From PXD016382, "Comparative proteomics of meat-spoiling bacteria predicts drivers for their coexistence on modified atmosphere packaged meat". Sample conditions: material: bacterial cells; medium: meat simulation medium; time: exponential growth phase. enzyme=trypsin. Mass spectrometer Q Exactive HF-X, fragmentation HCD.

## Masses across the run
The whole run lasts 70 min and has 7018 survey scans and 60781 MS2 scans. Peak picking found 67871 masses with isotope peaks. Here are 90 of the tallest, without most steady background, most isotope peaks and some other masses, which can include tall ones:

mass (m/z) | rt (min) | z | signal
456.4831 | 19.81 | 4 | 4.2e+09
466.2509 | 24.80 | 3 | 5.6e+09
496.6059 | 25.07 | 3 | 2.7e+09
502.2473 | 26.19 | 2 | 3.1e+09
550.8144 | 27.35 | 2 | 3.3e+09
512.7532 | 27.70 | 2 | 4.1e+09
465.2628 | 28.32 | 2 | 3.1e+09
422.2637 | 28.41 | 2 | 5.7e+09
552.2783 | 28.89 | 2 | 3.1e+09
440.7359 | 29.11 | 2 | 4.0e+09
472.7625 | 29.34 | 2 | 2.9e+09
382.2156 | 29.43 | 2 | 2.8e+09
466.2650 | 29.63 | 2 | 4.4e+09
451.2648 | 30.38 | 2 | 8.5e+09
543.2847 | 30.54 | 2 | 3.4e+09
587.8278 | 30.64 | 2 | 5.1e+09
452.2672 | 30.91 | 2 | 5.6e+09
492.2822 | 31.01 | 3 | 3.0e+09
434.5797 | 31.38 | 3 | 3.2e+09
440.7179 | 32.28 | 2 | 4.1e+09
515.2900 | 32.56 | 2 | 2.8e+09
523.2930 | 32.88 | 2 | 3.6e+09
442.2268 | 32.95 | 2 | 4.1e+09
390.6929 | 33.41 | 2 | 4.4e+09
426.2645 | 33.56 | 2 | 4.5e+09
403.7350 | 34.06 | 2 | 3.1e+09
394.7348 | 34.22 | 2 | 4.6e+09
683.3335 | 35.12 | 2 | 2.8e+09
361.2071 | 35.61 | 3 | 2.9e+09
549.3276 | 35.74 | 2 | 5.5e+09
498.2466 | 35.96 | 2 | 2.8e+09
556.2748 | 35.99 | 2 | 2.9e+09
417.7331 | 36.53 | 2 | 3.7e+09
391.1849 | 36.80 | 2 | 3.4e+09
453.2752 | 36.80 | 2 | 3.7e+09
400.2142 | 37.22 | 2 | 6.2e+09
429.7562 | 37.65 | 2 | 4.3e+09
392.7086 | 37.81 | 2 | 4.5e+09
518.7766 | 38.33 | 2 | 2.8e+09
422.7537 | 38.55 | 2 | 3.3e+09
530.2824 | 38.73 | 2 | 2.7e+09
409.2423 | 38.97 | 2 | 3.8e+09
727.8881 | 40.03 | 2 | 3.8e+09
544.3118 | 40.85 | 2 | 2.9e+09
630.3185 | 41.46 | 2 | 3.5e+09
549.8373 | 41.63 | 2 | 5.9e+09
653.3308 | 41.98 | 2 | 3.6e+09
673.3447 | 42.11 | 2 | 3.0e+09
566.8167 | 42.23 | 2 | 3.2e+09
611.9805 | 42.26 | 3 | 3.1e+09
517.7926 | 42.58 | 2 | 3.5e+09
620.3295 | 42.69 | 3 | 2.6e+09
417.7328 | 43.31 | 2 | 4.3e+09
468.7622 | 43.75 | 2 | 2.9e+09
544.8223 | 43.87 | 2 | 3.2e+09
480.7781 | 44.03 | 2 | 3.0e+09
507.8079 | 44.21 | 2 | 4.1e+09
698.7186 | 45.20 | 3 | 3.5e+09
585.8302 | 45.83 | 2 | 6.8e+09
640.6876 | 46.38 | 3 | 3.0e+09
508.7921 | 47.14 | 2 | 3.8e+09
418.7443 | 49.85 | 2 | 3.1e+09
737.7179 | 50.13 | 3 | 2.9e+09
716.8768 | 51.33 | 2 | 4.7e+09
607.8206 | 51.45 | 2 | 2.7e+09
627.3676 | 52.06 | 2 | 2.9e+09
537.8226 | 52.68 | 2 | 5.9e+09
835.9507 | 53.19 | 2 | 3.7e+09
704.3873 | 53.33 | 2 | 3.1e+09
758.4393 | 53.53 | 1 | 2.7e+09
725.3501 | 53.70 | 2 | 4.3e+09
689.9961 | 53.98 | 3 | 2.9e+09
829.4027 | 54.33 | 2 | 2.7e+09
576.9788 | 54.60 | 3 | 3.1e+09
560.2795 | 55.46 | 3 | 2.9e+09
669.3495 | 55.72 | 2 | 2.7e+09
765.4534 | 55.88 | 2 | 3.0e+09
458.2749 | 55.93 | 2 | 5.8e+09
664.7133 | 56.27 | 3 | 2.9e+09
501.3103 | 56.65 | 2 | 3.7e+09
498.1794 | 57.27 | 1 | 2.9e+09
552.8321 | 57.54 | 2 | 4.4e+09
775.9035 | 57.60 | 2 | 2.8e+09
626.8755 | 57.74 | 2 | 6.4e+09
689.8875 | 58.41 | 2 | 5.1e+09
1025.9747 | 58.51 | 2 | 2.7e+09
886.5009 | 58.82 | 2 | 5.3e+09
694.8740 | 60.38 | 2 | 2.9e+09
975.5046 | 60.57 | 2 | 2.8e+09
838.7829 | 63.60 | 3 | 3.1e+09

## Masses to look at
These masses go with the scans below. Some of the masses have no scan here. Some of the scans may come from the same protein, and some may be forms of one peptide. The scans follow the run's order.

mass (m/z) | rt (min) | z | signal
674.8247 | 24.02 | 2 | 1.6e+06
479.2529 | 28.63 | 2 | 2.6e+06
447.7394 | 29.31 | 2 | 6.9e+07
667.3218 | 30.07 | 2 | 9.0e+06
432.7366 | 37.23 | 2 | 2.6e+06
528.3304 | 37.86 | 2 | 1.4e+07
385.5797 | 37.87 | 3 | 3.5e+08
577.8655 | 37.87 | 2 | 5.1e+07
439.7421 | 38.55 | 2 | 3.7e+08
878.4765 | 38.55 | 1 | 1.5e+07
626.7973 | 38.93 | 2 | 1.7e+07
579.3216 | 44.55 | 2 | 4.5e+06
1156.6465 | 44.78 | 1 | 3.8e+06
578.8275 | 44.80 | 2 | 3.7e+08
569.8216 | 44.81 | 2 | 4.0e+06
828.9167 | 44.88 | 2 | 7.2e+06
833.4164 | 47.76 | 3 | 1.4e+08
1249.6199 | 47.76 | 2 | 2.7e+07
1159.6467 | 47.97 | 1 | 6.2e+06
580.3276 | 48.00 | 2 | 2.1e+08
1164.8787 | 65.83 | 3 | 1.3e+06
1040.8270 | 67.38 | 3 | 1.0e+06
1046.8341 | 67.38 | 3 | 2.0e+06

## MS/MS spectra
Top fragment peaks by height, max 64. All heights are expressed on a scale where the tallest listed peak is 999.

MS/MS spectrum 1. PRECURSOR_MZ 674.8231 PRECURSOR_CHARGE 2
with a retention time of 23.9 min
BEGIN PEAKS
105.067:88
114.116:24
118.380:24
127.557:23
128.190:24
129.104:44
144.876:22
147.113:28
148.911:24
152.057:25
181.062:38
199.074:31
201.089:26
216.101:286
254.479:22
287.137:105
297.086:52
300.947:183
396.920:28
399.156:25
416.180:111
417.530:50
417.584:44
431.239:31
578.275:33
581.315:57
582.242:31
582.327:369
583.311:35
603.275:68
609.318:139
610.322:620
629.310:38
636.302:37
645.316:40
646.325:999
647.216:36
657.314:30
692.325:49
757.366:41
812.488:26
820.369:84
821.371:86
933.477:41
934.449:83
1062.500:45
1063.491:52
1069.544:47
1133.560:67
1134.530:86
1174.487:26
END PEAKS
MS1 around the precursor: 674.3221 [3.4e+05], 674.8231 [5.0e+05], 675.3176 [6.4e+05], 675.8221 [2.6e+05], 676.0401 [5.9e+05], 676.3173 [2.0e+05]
Fragment ions:
- y3 +QQR, 431.239
- y4 +M[Oxidation], 578.275
- y5 +N, 692.325
- y6 +Q, 820.369
- y7 +I, 933.477
- y8 +E, 1062.500
- y9 +A, 1133.560
- b2 +SQ, 216.101
- b3 +A, 287.137
- b4 +E, 416.180
- b6 +IQ, 657.314
- y9-CH4SO, 1069.544
- b2-NH3, 199.074
- b4-NH3, 399.156
- y6 isotope, 821.371
Peptide matches: {"SQAEIQNM[Oxidation]QQR": "99%"}
Protein: Protein GrpE (grpE, A0AB35FX29)

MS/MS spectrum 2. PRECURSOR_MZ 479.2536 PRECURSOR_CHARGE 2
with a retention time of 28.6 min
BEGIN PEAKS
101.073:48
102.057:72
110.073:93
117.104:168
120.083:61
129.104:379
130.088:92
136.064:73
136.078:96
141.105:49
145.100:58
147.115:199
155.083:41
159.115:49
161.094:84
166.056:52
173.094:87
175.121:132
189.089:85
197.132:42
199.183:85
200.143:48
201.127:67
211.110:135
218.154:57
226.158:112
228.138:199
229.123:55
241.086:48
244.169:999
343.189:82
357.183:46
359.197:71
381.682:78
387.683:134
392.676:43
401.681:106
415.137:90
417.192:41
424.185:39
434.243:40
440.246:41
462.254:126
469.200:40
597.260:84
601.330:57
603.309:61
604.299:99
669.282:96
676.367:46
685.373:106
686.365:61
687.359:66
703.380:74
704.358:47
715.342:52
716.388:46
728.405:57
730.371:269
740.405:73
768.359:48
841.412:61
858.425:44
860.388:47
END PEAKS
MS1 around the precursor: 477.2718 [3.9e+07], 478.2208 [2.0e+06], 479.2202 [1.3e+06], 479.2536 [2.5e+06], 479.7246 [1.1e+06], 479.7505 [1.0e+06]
Fragment ions:
- y1 +K, 147.115
- y2 +P, 244.169
- y3 +D, 359.197
- y5 +EI, 601.330
- y6 +E, 730.371
- y7 +Q, 858.425
- b2 +VQ, 228.138
- b3 +E, 357.183
- y1-H2O, 129.104
- y1-NH3, 130.088
- y2-H2O, 226.158
- y7-NH3, 841.412
- b2-NH3, 211.110
- b4-NH3, 469.200
- a2, 200.143
- Q immonium, 101.073
- E immonium, 102.057
Peptide matches: {"VQEEIDPK": "99%"}
Protein: Protein GrpE (grpE, A0AB35FX29)

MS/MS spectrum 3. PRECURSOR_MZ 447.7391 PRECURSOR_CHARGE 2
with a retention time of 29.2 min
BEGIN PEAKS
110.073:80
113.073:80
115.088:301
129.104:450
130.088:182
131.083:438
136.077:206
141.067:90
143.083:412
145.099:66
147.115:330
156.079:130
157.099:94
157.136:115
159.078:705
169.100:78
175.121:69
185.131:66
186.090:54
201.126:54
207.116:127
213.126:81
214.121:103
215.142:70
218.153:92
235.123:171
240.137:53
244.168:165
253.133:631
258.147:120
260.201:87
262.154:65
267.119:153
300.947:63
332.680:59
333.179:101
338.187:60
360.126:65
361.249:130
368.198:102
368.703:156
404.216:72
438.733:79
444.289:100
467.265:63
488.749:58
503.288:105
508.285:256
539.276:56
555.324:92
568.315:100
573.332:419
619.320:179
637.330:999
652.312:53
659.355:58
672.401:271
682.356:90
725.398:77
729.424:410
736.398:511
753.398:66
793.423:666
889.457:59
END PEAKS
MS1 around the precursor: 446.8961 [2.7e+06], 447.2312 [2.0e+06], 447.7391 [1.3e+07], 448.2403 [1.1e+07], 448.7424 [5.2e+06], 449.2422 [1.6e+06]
Fragment ions:
- y1 +K, 147.115
- y2 +L, 260.201
- y3 +T, 361.249
- y4 +M[Oxidation], 508.285
- y5 +E, 637.330
- y6 +V, 736.398
- y6^2+, 368.703
- y7 +G, 793.423
- b2 +TG, 159.078
- b3 +V, 258.147
- y1-H2O, 129.104
- y1-NH3, 130.088
- y4-CH4SO, 444.289
- y5-CH4SO, 573.332
- y5-H2O, 619.320
- y6-CH4SO, 672.401
- y7-CH4SO, 729.424
- b2-H2O, 141.067
- b3-H2O, 240.137
- a2, 131.083
- parent-H2O^2+, 438.733
- int GV, 157.099
- int TL, 215.142
Peptide matches: {"TGVEM[Oxidation]TLK": "99%"}
Protein: Protein GrpE (grpE, A0AB35FX29)

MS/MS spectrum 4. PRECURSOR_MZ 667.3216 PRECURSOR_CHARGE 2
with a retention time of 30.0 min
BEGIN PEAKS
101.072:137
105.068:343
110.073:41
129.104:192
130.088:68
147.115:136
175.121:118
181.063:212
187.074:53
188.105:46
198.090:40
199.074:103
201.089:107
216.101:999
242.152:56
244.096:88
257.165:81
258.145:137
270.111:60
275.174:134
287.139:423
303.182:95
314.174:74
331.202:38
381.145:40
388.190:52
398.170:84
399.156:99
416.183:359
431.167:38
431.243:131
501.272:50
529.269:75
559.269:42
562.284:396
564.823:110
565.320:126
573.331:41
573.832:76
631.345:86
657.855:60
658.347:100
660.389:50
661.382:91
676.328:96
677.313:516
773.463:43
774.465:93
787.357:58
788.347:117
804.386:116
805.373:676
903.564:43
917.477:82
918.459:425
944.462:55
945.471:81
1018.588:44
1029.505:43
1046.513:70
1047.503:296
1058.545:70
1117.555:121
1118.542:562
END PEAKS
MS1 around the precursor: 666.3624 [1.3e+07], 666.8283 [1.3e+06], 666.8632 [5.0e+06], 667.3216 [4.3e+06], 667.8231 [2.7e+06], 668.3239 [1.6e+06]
Relative to scan 1, the neutral mass is about 15.00 Da lighter. The peaks in common include scan 1's b2, b3, b4 and y3. Moved by the same mass: that scan's y5 to 677.313, y6 to 805.373, y7 to 918.459, y8 to 1047.503, y9 to 1118.542.
Fragment ions:
- y1 +R, 175.121
- y2 +Q, 303.182
- y3 +Q, 431.243
- y4 +M, 562.284
- y5 +N[Deamidated], 677.313
- y6 +Q, 805.373
- y7 +I, 918.459
- y8 +E, 1047.503
- y9 +A, 1118.542
- b2 +SQ, 216.101
- b3 +A, 287.139
- b4 +E, 416.183
- b5 +I, 529.269
- y6-NH3, 788.347
- b2-H2O, 198.090
- b2-NH3, 199.074
- b3-NH3, 270.111
- b4-H2O, 398.170
- b4-NH3, 399.156
- a2, 188.105
- a4, 388.190
- a5, 501.272
- int AE, 201.089
- int IQ, 242.152
- int QN[Deamidated], 244.096
- int AEI, 314.174
- Q immonium, 101.072
Peptide matches: {"SQAEIQN[Deamidated]MQQR": "98%"}
Protein: Protein GrpE (grpE, A0AB35FX29)

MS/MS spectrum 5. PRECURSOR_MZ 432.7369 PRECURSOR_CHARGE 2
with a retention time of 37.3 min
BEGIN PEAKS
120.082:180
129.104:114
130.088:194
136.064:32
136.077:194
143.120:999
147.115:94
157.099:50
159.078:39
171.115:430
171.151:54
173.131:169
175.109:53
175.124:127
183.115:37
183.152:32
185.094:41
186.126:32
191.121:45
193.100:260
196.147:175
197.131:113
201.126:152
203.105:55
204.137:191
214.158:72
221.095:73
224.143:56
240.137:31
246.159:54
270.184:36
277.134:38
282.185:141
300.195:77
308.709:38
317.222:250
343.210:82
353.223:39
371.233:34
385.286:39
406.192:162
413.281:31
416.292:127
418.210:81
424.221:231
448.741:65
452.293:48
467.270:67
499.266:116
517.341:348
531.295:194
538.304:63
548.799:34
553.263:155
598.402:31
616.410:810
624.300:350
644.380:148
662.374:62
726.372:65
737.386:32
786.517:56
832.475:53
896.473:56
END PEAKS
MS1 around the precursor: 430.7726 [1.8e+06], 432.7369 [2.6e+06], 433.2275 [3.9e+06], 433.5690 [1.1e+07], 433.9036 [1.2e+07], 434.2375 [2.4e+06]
Fragment ions:
- y3 +QDR, 418.210
- y4 +L, 531.295
- y5 +I, 644.380
- b2 +GY, 221.095
- a2, 193.100
- parent-NH3^2+, 424.221
- Y immonium, 136.077
Peptide matches: {"GYILQDR": "85%"}
Protein: Protein GrpE (grpE, A0AB35FX29)

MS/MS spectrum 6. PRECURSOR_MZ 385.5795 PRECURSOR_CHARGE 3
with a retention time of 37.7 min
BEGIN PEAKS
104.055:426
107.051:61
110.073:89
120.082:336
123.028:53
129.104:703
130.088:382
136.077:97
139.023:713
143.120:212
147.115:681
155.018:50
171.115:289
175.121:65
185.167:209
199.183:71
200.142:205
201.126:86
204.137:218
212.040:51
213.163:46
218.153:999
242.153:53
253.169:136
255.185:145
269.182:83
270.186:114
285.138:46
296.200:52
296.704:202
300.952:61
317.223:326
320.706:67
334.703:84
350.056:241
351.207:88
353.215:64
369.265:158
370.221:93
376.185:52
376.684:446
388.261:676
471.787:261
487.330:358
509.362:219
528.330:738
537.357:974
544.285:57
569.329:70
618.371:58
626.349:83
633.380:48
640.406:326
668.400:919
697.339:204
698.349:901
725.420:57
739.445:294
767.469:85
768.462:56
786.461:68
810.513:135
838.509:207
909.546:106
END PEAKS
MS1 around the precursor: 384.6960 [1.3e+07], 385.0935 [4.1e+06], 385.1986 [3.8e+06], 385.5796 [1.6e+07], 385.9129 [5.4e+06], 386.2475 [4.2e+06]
Fragment ions:
- y1 +K, 147.115
- y2 +A, 218.153
- y3 +V, 317.223
- y4 +A, 388.261
- y5 +V, 487.330
- y6 +M, 618.371
- y8 +PA, 786.461
- y9^2+ +R, 471.787
- y10^2+ +L, 528.330
- b2 +VL, 213.163
- b3 +R, 369.265
- b5 +PA, 537.357
- b5^2+, 269.182
- b6 +M, 668.400
- b6^2+, 334.703
- b7 +V, 767.469
- b8 +A, 838.509
- y1-H2O, 129.104
- y1-NH3, 130.088
- y2-H2O, 200.142
- y2-NH3, 201.126
- a2, 185.167
- a5, 509.362
- a6, 640.406
- a8, 810.513
- int VA-CO, 143.120
- int VA, 171.115
- int AVA, 242.153
- int VAV, 270.186
- M immonium, 104.055
Peptide matches: {"VLRPAMVAVAK": "99%"}
Protein: Protein GrpE (grpE, A0AB35FX29)

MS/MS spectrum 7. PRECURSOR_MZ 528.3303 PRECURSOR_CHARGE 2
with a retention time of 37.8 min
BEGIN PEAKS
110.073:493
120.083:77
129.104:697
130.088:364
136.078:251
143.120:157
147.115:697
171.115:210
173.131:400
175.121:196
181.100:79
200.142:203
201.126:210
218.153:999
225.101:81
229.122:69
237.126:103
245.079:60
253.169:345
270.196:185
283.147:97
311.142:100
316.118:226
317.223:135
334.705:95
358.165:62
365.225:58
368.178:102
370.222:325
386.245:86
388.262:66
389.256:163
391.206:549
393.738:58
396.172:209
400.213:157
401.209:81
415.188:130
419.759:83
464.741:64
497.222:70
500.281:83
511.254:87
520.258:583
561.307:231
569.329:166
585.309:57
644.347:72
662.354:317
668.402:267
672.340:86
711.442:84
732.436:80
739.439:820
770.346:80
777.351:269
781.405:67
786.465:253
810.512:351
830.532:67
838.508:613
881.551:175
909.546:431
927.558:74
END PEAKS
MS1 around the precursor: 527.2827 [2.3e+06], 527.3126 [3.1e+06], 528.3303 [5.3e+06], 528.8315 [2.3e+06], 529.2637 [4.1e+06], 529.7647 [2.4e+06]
Compared with scan 6, the neutral mass is about 99.07 Da lighter. The two peak together, so the shorter may have broken off the longer in the ion source. Recurring here: that scan's y1, y2, y3, y4 and y8. Moved by the same mass: scan 6's b3 to 270.196 (b2 here), b6 to 569.329 (b5 here), b7 to 668.402 (b6 here), b8 to 739.439 (b7 here).
Fragment ions:
- y1 +K, 147.115
- y2 +A, 218.153
- y3 +V, 317.223
- y4 +A, 388.262
- y8, 786.465
- y8^2+, 393.738
- b2 +LR, 270.196
- b5 +PAM, 569.329
- b6 +V, 668.402
- b6^2+, 334.705
- b7 +A, 739.439
- b7^2+, 370.222
- b8 +V, 838.508
- b8^2+, 419.759
- b9 +A, 909.546
- y1-H2O, 129.104
- y1-NH3, 130.088
- y2-H2O, 200.142
- y2-NH3, 201.126
- b2-NH3, 253.169
- a7, 711.442
- a8, 810.512
- a9, 881.551
- int VA-CO, 143.120
- int VA, 171.115
Peptide matches: {"LRPAMVAVAK": "99%"}
Protein: Protein GrpE (grpE, A0AB35FX29)

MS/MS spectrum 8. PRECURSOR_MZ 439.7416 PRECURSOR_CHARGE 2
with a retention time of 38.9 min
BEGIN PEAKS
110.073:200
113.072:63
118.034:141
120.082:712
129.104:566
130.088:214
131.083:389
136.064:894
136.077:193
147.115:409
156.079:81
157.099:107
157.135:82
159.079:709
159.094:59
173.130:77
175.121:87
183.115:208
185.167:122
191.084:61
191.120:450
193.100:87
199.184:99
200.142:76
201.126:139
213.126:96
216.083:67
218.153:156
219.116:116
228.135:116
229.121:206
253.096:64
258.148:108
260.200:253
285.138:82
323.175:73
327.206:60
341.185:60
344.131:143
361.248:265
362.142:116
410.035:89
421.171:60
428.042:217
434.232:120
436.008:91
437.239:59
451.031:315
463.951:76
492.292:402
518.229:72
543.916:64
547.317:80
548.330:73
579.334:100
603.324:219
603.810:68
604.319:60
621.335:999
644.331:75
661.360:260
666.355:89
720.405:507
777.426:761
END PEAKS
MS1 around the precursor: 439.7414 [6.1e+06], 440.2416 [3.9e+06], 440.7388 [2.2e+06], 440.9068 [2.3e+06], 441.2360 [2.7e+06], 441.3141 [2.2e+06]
Against scan 3, the neutral mass is about 16.00 Da lighter. Shared peaks include scan 3's b2, b3, y1, y2 and y3. Shifted by that mass: scan 3's y4 to 492.292, y5 to 621.335, y6 to 720.405, y7 to 777.426.
Fragment ions:
- y1 +K, 147.115
- y2 +L, 260.200
- y3 +T, 361.248
- y4 +M, 492.292
- y5 +E, 621.335
- y6 +V, 720.405
- y7 +G, 777.426
- b2 +TG, 159.079
- b3 +V, 258.148
- b5 +EM, 518.229
- y1-H2O, 129.104
- y1-NH3, 130.088
- y5-H2O, 603.324
- a2, 131.083
- int GV, 157.099
- int VE-CO, 201.126
- int VE, 229.121
- int EMT-H2O, 344.131
- int EMT, 362.142
Peptide matches: {"TGVEMTLK": "99%"}
Protein: Protein GrpE (grpE, A0AB35FX29)

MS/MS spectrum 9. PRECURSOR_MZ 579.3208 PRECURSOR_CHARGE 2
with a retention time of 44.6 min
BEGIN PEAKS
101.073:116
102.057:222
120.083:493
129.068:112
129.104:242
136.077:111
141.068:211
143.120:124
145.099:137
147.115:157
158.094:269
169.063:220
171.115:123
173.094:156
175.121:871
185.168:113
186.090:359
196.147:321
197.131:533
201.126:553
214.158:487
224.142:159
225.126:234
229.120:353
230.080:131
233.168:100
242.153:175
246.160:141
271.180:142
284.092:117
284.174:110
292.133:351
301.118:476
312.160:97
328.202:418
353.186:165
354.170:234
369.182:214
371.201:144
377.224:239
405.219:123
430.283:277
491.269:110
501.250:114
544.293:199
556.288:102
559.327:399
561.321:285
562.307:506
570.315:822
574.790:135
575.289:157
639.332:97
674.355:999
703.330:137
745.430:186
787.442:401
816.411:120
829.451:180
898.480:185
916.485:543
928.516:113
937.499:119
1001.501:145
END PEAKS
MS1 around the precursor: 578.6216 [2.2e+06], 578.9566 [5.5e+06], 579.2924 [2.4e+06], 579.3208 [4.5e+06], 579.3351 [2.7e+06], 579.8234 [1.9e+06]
Fragment ions:
- y1 +R, 175.121
- y2 +A, 246.160
- y4 +AL, 430.283
- y5 +E, 559.327
- y6 +N[Deamidated], 674.355
- y7 +L, 787.442
- y8 +E, 916.485
- b2 +QI, 242.153
- b3 +E, 371.201
- y1-NH3, 158.094
- y8-H2O, 898.480
- b2-H2O, 224.142
- b2-NH3, 225.126
- b3-H2O, 353.186
- b3-NH3, 354.170
- a1, 101.073
- a2, 214.158
- parent-H2O^2+, 570.315
- E immonium, 102.057
Peptide matches: {"QIELN[Deamidated]EALAR": "99%"}
Protein: Protein GrpE (grpE, A0AB35FX29)

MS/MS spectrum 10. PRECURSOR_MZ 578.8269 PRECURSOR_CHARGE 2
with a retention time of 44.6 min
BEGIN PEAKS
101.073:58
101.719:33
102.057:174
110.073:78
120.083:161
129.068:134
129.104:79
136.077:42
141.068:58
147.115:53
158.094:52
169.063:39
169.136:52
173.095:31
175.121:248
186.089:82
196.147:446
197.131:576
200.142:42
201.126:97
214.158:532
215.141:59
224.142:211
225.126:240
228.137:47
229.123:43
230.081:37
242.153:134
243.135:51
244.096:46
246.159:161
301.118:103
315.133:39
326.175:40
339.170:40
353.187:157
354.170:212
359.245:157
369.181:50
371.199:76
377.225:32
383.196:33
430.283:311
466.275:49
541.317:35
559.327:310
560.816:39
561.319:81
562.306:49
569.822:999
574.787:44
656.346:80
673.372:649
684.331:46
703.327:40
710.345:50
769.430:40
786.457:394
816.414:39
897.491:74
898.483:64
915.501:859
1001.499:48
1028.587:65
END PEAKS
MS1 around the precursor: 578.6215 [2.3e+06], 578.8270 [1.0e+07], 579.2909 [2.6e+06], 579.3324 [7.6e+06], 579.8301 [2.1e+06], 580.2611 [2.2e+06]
Compared with scan 9, the neutral mass is about 0.99 Da lighter. Recurring here: scan 9's b2, b3, y1, y2, y4 and y5. Moved by the same mass: scan 9's y6 to 673.372, y7 to 786.457, y8 to 915.501.
Fragment ions:
- y1 +R, 175.121
- y2 +A, 246.159
- y3 +L, 359.245
- y4 +A, 430.283
- y5 +E, 559.327
- y6 +N, 673.372
- y7 +L, 786.457
- y8 +E, 915.501
- y9 +I, 1028.587
- b2 +QI, 242.153
- b3 +E, 371.199
- y1-NH3, 158.094
- y5-H2O, 541.317
- y6-NH3, 656.346
- y7-NH3, 769.430
- y8-H2O, 897.491
- y8-NH3, 898.483
- b2-H2O, 224.142
- b2-NH3, 225.126
- b3-H2O, 353.187
- b3-NH3, 354.170
- b4-H2O, 466.275
- b6-NH3, 710.345
- a1, 101.073
- a2, 214.158
- parent-H2O^2+, 569.822
- int LN-CO, 200.142
- int IE-CO, 215.141
- int LN, 228.137
- int IE, 243.135
- int NE, 244.096
- int NEA, 315.133
- E immonium, 102.057
Peptide matches: {"QIELNEALAR": "99%"}
Protein: Protein GrpE (grpE, A0AB35FX29)
Apparently also in the isolation window: ANDLTAFGQLM[Oxidation]NASHK (3+, m/z 578.62): y1 147.115, b2 186.089, b3 301.118, y6 703.327, y7 816.414, y9 1001.499

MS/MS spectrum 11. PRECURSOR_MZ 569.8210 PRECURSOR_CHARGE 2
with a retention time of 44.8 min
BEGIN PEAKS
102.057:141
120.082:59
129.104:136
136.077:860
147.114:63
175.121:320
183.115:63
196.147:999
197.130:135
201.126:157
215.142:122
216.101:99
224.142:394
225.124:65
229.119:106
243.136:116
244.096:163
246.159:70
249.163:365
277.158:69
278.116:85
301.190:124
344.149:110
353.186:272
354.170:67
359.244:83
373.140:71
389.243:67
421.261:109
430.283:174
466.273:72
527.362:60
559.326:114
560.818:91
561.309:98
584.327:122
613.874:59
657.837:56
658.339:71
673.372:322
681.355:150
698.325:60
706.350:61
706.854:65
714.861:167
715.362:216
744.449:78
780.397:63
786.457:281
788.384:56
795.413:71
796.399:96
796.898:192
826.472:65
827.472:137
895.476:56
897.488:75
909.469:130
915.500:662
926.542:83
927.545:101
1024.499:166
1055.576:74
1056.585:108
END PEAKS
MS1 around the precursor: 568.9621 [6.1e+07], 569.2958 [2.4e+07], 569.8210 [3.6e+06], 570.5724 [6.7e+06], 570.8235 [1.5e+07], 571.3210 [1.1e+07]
Fragment ions:
- y1 +R, 175.121
- y2 +A, 246.159
- y3 +L, 359.244
- y4 +A, 430.283
- y5 +E, 559.326
- y6 +N, 673.372
- y7 +L, 786.457
- y8 +E[Dehydrated], 897.488
- b3 +QIE[Dehydrated], 353.186
- b4 +L, 466.273
- b7 +NEA, 780.397
- b2-H2O, 224.142
- b2-NH3, 225.124
- parent-H2O^2+, 560.818
- parent-NH3^2+, 561.309
- E immonium, 102.057
Peptide matches: {"QIE[Dehydrated]LNEALAR": "35%"}
Protein: Protein GrpE (grpE, A0AB35FX29), if the peptide is right

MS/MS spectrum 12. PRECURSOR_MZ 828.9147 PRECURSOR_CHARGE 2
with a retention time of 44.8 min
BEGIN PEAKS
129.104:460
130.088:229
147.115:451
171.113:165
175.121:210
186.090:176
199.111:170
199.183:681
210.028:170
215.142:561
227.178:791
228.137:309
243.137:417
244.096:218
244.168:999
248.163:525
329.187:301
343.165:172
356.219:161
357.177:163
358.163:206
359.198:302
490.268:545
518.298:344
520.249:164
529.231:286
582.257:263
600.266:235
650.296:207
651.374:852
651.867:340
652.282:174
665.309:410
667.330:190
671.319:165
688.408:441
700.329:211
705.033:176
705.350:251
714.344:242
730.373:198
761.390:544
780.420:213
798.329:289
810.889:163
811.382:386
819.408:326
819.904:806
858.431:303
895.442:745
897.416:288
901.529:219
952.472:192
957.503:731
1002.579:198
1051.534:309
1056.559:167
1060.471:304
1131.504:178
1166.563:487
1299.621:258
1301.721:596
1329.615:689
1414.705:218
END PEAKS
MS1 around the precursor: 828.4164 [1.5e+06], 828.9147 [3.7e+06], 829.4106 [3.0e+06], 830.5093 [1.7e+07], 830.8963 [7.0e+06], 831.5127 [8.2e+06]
Compared with scan 2, this peptide measures about 699.32 Da heavier. Recurring here: that scan's y1, y2, y3, y6 and y7.
Fragment ions:
- y1 +K, 147.115
- y2 +P, 244.168
- y3 +D, 359.198
- y6 +EEI, 730.373
- y7 +Q, 858.431
- y8 +V, 957.503
- y9 +V, 1056.559
- y12 +DEN, 1414.705
- b2 +IE, 243.137
- b3 +D, 358.163
- b6 +ENV, 700.329
- y1-H2O, 129.104
- y1-NH3, 130.088
- a2, 215.142
- parent-H2O^2+, 819.904
- int ENV, 343.165
Peptide matches: {"IEDENVVQEEIDPK": "99%"}
Protein: Protein GrpE (grpE, A0AB35FX29)

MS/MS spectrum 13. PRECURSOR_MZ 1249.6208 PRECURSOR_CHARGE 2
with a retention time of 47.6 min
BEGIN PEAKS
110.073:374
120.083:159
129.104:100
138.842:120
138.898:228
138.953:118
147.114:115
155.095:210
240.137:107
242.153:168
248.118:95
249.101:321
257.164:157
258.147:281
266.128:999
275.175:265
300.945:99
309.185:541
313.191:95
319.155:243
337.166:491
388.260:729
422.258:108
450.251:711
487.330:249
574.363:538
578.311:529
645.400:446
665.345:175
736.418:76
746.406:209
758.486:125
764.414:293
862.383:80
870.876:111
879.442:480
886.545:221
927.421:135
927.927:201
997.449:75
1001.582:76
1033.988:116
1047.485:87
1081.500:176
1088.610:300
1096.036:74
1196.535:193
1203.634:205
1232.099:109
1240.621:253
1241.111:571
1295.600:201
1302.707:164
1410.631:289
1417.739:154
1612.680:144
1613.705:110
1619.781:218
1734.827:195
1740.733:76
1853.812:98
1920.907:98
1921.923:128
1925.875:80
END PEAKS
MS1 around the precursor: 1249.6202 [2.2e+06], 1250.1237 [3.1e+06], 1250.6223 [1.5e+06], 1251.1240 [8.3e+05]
Fragment ions:
- y1 +K, 147.114
- y2 +Q, 275.175
- y3 +L, 388.260
- y4 +V, 487.330
- y5 +S, 574.363
- y6 +A, 645.400
- y7 +I, 758.486
- y8 +Q, 886.545
- y9 +D, 1001.582
- y10 +S, 1088.610
- y11 +D, 1203.634
- y12 +V, 1302.707
- y13 +D, 1417.739
- y15 +SD, 1619.781
- y16 +D, 1734.827
- b2 +HQ, 266.128
- b3 +A, 337.166
- b4 +I, 450.251
- b5 +Q, 578.311
- b6 +S, 665.345
- b7 +V, 764.414
- b8 +D, 879.442
- b10 +SD, 1081.500
- b11 +D, 1196.535
- b12 +V, 1295.600
- b13 +D, 1410.631
- b15 +SD, 1612.680
- b16^2+ +Q, 870.876
- b17^2+ +I, 927.421
- y1-H2O, 129.104
- y2-H2O, 257.164
- y2-NH3, 258.147
- b2-H2O, 248.118
- b2-NH3, 249.101
- b3-H2O, 319.155
- b7-H2O, 746.406
- b19-H2O^2+, 997.449
- b20-NH3^2+, 1047.485
- a4, 422.258
- a7, 736.418
- parent-H2O^2+, 1240.621
- parent-NH3^2+, 1241.111
- int IQ, 242.153
- int QAI, 313.191
- H immonium, 110.073
- b17^2+ isotope, 927.927
Peptide matches: {"HQAIQSVDSDDVDSDQIASVLQK": "99%"}
Protein: Protein GrpE (grpE, A0AB35FX29)

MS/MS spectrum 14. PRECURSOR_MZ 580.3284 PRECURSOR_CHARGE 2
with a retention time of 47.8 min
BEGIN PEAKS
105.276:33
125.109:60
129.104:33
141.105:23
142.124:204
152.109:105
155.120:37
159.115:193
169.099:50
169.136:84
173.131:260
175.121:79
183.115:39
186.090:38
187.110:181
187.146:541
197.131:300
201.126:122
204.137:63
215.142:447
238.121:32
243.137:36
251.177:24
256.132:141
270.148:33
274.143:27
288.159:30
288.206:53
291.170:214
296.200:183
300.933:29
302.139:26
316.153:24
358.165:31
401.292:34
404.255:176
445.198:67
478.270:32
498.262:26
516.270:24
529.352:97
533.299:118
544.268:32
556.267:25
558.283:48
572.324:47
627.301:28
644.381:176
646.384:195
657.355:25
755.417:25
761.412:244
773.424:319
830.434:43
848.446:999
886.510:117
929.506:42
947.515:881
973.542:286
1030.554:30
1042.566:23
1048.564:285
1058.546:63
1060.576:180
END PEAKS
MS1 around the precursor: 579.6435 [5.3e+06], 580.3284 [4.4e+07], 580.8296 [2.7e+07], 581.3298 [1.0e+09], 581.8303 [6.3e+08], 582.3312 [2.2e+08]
Fragment ions:
- y1 +R, 175.121
- y2 +L, 288.206
- y3 +L, 401.292
- y4 +Q, 529.352
- y5 +D, 644.381
- y6 +E, 773.424
- y7 +L, 886.510
- y8 +S, 973.542
- y9 +S, 1060.576
- b2 +VS, 187.110
- b3 +S, 274.143
- b5 +LE, 516.270
- y6-H2O, 755.417
- y8-H2O^2+, 478.270
- y9-H2O, 1042.566
- b2-H2O, 169.099
- b3-H2O, 256.132
- b5-H2O, 498.262
- a2, 159.115
- int SSL-H2O, 270.148
- int SSL, 288.159
- int LED, 358.165
- int SLED, 445.198
Peptide matches: {"VSSLEDQLLR": "99%"}
Protein: Protein GrpE (grpE, A0AB35FX29)

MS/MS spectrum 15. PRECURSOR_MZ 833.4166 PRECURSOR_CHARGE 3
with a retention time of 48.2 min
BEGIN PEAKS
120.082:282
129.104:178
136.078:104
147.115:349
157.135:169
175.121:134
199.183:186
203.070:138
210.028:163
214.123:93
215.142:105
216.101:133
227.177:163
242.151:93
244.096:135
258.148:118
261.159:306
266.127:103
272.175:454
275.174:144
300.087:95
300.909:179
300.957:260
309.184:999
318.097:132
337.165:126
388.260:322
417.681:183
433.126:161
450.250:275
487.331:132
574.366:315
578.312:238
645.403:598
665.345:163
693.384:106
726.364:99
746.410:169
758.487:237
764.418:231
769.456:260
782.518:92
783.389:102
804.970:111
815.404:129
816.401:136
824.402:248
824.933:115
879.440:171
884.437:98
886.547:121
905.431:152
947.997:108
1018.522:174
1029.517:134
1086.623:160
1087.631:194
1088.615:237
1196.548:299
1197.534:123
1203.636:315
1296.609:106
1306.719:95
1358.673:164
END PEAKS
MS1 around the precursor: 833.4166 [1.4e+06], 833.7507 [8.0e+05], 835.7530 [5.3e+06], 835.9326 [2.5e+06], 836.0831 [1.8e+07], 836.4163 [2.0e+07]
Same neutral mass as scan 13, at another charge. Recurring here: that scan's y3, y4, y5, y6, y7, y8, y10 and y11.
Fragment ions:
- y1 +K, 147.115
- y2 +Q, 275.174
- y3 +L, 388.260
- y4 +V, 487.331
- y5 +S, 574.366
- y6 +A, 645.403
- y7 +I, 758.487
- y8 +Q, 886.547
- y10 +SD, 1088.615
- y11 +D, 1203.636
- b2 +HQ, 266.127
- b3 +A, 337.165
- b4 +I, 450.250
- b5 +Q, 578.312
- b6 +S, 665.345
- b7 +V, 764.418
- b8 +D, 879.440
- b11 +SDD, 1196.548
- y1-H2O, 129.104
- y2-NH3, 258.148
- b7-H2O, 746.410
- int DSD-H2O, 300.087
- int DSD, 318.097
- int DSDD, 433.126
Peptide matches: {"HQAIQSVDSDDVDSDQIASVLQK": "99%"}
Protein: Protein GrpE (grpE, A0AB35FX29)

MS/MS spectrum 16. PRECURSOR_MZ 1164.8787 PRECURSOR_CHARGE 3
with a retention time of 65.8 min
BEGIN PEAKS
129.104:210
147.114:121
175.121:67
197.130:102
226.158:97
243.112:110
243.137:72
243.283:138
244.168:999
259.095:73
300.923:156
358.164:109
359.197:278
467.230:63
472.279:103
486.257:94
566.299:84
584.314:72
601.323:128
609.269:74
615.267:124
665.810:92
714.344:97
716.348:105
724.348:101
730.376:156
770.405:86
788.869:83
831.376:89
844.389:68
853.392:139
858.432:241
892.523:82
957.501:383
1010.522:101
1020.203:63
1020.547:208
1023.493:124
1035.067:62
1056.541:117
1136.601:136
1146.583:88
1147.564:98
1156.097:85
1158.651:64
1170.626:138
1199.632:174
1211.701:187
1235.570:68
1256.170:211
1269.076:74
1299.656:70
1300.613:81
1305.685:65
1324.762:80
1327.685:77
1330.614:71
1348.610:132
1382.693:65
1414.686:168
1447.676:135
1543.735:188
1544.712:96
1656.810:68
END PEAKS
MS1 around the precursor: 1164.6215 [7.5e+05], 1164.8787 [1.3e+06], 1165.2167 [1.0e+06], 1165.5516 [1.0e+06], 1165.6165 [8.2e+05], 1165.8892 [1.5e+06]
Against scan 12, this peptide measures about 1835.80 Da heavier. Shared peaks include scan 12's y1, y2, y3, y6, y7, y8, y9 and y12.
Fragment ions:
- y1 +K, 147.114
- y2 +P, 244.168
- y3 +D, 359.197
- y4 +I, 472.279
- y5 +E, 601.323
- y6 +E, 730.376
- y7 +Q, 858.432
- y8 +V, 957.501
- y9 +V, 1056.541
- y10 +N, 1170.626
- y11 +E, 1299.656
- y12 +D, 1414.686
- y13 +E, 1543.735
- y14 +I, 1656.810
- b4, 486.257
- b6 +TE, 716.348
- b7 +D, 831.376
- b12, 1348.610
- b13 +V, 1447.676
- b13^2+, 724.348
- b14^2+ +E, 788.869
- b15^2+ +E, 853.392
- y1-H2O, 129.104
- y2-H2O, 226.158
- b11-H2O^2+, 609.269
- b12-H2O, 1330.614
- b12-H2O^2+, 665.810
- b15-H2O^2+, 844.389
- int IE, 243.137
- int EE, 259.095
- int VEE, 358.164
Peptide matches: {"DEKITEDSDTTLVEEMIEDENVVQEEIDPK": "90%"}
Protein: Protein GrpE (grpE, A0AB35FX29)

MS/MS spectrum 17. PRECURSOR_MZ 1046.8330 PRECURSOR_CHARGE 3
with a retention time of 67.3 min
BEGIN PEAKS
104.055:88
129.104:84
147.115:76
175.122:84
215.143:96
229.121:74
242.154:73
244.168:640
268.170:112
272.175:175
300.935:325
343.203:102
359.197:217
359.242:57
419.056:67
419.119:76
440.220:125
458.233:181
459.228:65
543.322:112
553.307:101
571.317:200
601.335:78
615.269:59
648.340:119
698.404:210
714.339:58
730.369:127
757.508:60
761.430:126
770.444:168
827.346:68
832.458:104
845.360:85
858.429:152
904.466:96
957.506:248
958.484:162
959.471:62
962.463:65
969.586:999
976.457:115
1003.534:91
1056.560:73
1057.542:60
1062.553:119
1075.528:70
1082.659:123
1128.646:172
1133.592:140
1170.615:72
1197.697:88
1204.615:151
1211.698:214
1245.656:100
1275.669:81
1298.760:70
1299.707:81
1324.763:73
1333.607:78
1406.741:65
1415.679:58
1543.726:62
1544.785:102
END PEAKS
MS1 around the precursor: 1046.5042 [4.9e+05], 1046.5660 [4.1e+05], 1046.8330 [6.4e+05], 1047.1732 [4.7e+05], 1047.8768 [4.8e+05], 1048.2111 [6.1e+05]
Fragment ions:
- y1 +K, 147.115
- y2 +P, 244.168
- y3 +D, 359.197
- y6 +EEI, 730.369
- y7 +Q, 858.429
- y8 +V, 957.506
- y9 +V, 1056.560
- y10 +N, 1170.615
- y13 +EDE, 1543.726
- b2 +IT, 215.143
- b9, 976.457
- b10 +V, 1075.528
- b12 +EE, 1333.607
- y1-H2O, 129.104
- b8-H2O, 845.360
- M immonium, 104.055
Peptide matches: {"ITEDSDTTLVEEM[Oxidation]IEDENVVQEEIDPK via the M+2 peak": "99%"}
Protein: Protein GrpE (grpE, A0AB35FX29)

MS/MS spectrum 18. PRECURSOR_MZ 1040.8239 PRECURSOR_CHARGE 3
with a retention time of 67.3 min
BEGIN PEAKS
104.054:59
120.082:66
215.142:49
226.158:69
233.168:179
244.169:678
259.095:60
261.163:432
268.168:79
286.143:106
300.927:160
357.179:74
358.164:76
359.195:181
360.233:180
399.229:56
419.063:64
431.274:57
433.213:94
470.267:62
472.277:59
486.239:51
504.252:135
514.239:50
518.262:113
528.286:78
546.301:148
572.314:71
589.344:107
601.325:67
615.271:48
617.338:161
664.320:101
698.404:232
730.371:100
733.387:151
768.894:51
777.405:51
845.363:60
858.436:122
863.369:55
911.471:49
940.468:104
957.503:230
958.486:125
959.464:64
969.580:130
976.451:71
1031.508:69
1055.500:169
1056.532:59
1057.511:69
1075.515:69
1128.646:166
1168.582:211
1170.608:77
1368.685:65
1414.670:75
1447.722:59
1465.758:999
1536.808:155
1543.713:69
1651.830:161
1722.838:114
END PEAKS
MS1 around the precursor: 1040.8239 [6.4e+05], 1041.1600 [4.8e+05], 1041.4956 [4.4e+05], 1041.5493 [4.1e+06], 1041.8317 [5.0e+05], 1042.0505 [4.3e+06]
Compared with scan 16, this peptide measures about 372.16 Da lighter. The peaks in common include scan 16's y4, y5, y6, y7, y8, y10, y12 and y13. Shifted by that mass: that scan's b12 to 976.451 (b9 here), b13 to 1075.515 (b10 here).
Fragment ions:
- y2 +PK, 244.169
- y3 +D, 359.195
- y4 +I, 472.277
- y5 +E, 601.325
- y6 +E, 730.371
- y7 +Q, 858.436
- y8 +V, 957.503
- y10 +NV, 1170.608
- y12 +DE, 1414.670
- y13 +E, 1543.713
- b2 +IT, 215.142
- b8, 863.369
- b9 +L, 976.451
- b10 +V, 1075.515
- y2-H2O, 226.158
- y6-NH3^2+, 357.179
- y8-NH3, 940.468
- b8-H2O, 845.363
- b10-H2O, 1057.511
- int VEE, 358.164
- M immonium, 104.054
Peptide matches: {"ITEDSDTTLVEEMIEDENVVQEEIDPK": "99%"}
Protein: Protein GrpE (grpE, A0AB35FX29)

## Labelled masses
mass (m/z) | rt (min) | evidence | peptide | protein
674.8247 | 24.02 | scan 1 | SQAEIQNM[Oxidation]QQR | grpE
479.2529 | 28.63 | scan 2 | VQEEIDPK | grpE
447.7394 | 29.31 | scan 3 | TGVEM[Oxidation]TLK | grpE
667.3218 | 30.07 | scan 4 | SQAEIQN[Deamidated]MQQR | grpE
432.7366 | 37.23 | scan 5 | GYILQDR | grpE
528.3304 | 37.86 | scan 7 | LRPAMVAVAK | grpE
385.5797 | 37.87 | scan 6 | VLRPAMVAVAK | grpE
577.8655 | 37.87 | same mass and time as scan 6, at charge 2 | VLRPAMVAVAK | grpE
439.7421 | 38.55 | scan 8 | TGVEMTLK | grpE
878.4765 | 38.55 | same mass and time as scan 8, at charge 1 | TGVEMTLK | grpE
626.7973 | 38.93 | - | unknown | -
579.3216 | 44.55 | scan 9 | QIELN[Deamidated]EALAR | grpE
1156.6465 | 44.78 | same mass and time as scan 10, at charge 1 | QIELNEALAR | grpE
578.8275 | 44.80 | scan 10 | QIELNEALAR | grpE
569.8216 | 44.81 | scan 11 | QIE[Dehydrated]LNEALAR (only a guess) | grpE, if the peptide is right
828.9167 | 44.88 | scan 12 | IEDENVVQEEIDPK | grpE
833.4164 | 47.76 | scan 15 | HQAIQSVDSDDVDSDQIASVLQK | grpE
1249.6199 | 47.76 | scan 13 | HQAIQSVDSDDVDSDQIASVLQK | grpE
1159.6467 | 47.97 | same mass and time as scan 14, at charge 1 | VSSLEDQLLR | grpE
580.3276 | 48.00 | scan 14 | VSSLEDQLLR | grpE
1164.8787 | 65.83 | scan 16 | DEKITEDSDTTLVEEMIEDENVVQEEIDPK | grpE
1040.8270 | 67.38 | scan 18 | ITEDSDTTLVEEMIEDENVVQEEIDPK | grpE
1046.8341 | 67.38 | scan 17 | ITEDSDTTLVEEM[Oxidation]IEDENVVQEEIDPK via the M+2 peak | grpE

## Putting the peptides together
- Scans 1, 2, 3, 4, 5, 6, 7, 8, 9, 10, 12, 13, 14, 15, 16, 17 and 18: 12 peptides of Protein GrpE (grpE, A0AB35FX29). These scans cover residues 11-71, 116-123 and 149-189 of its 189 residues. Scan 11 may belong here too.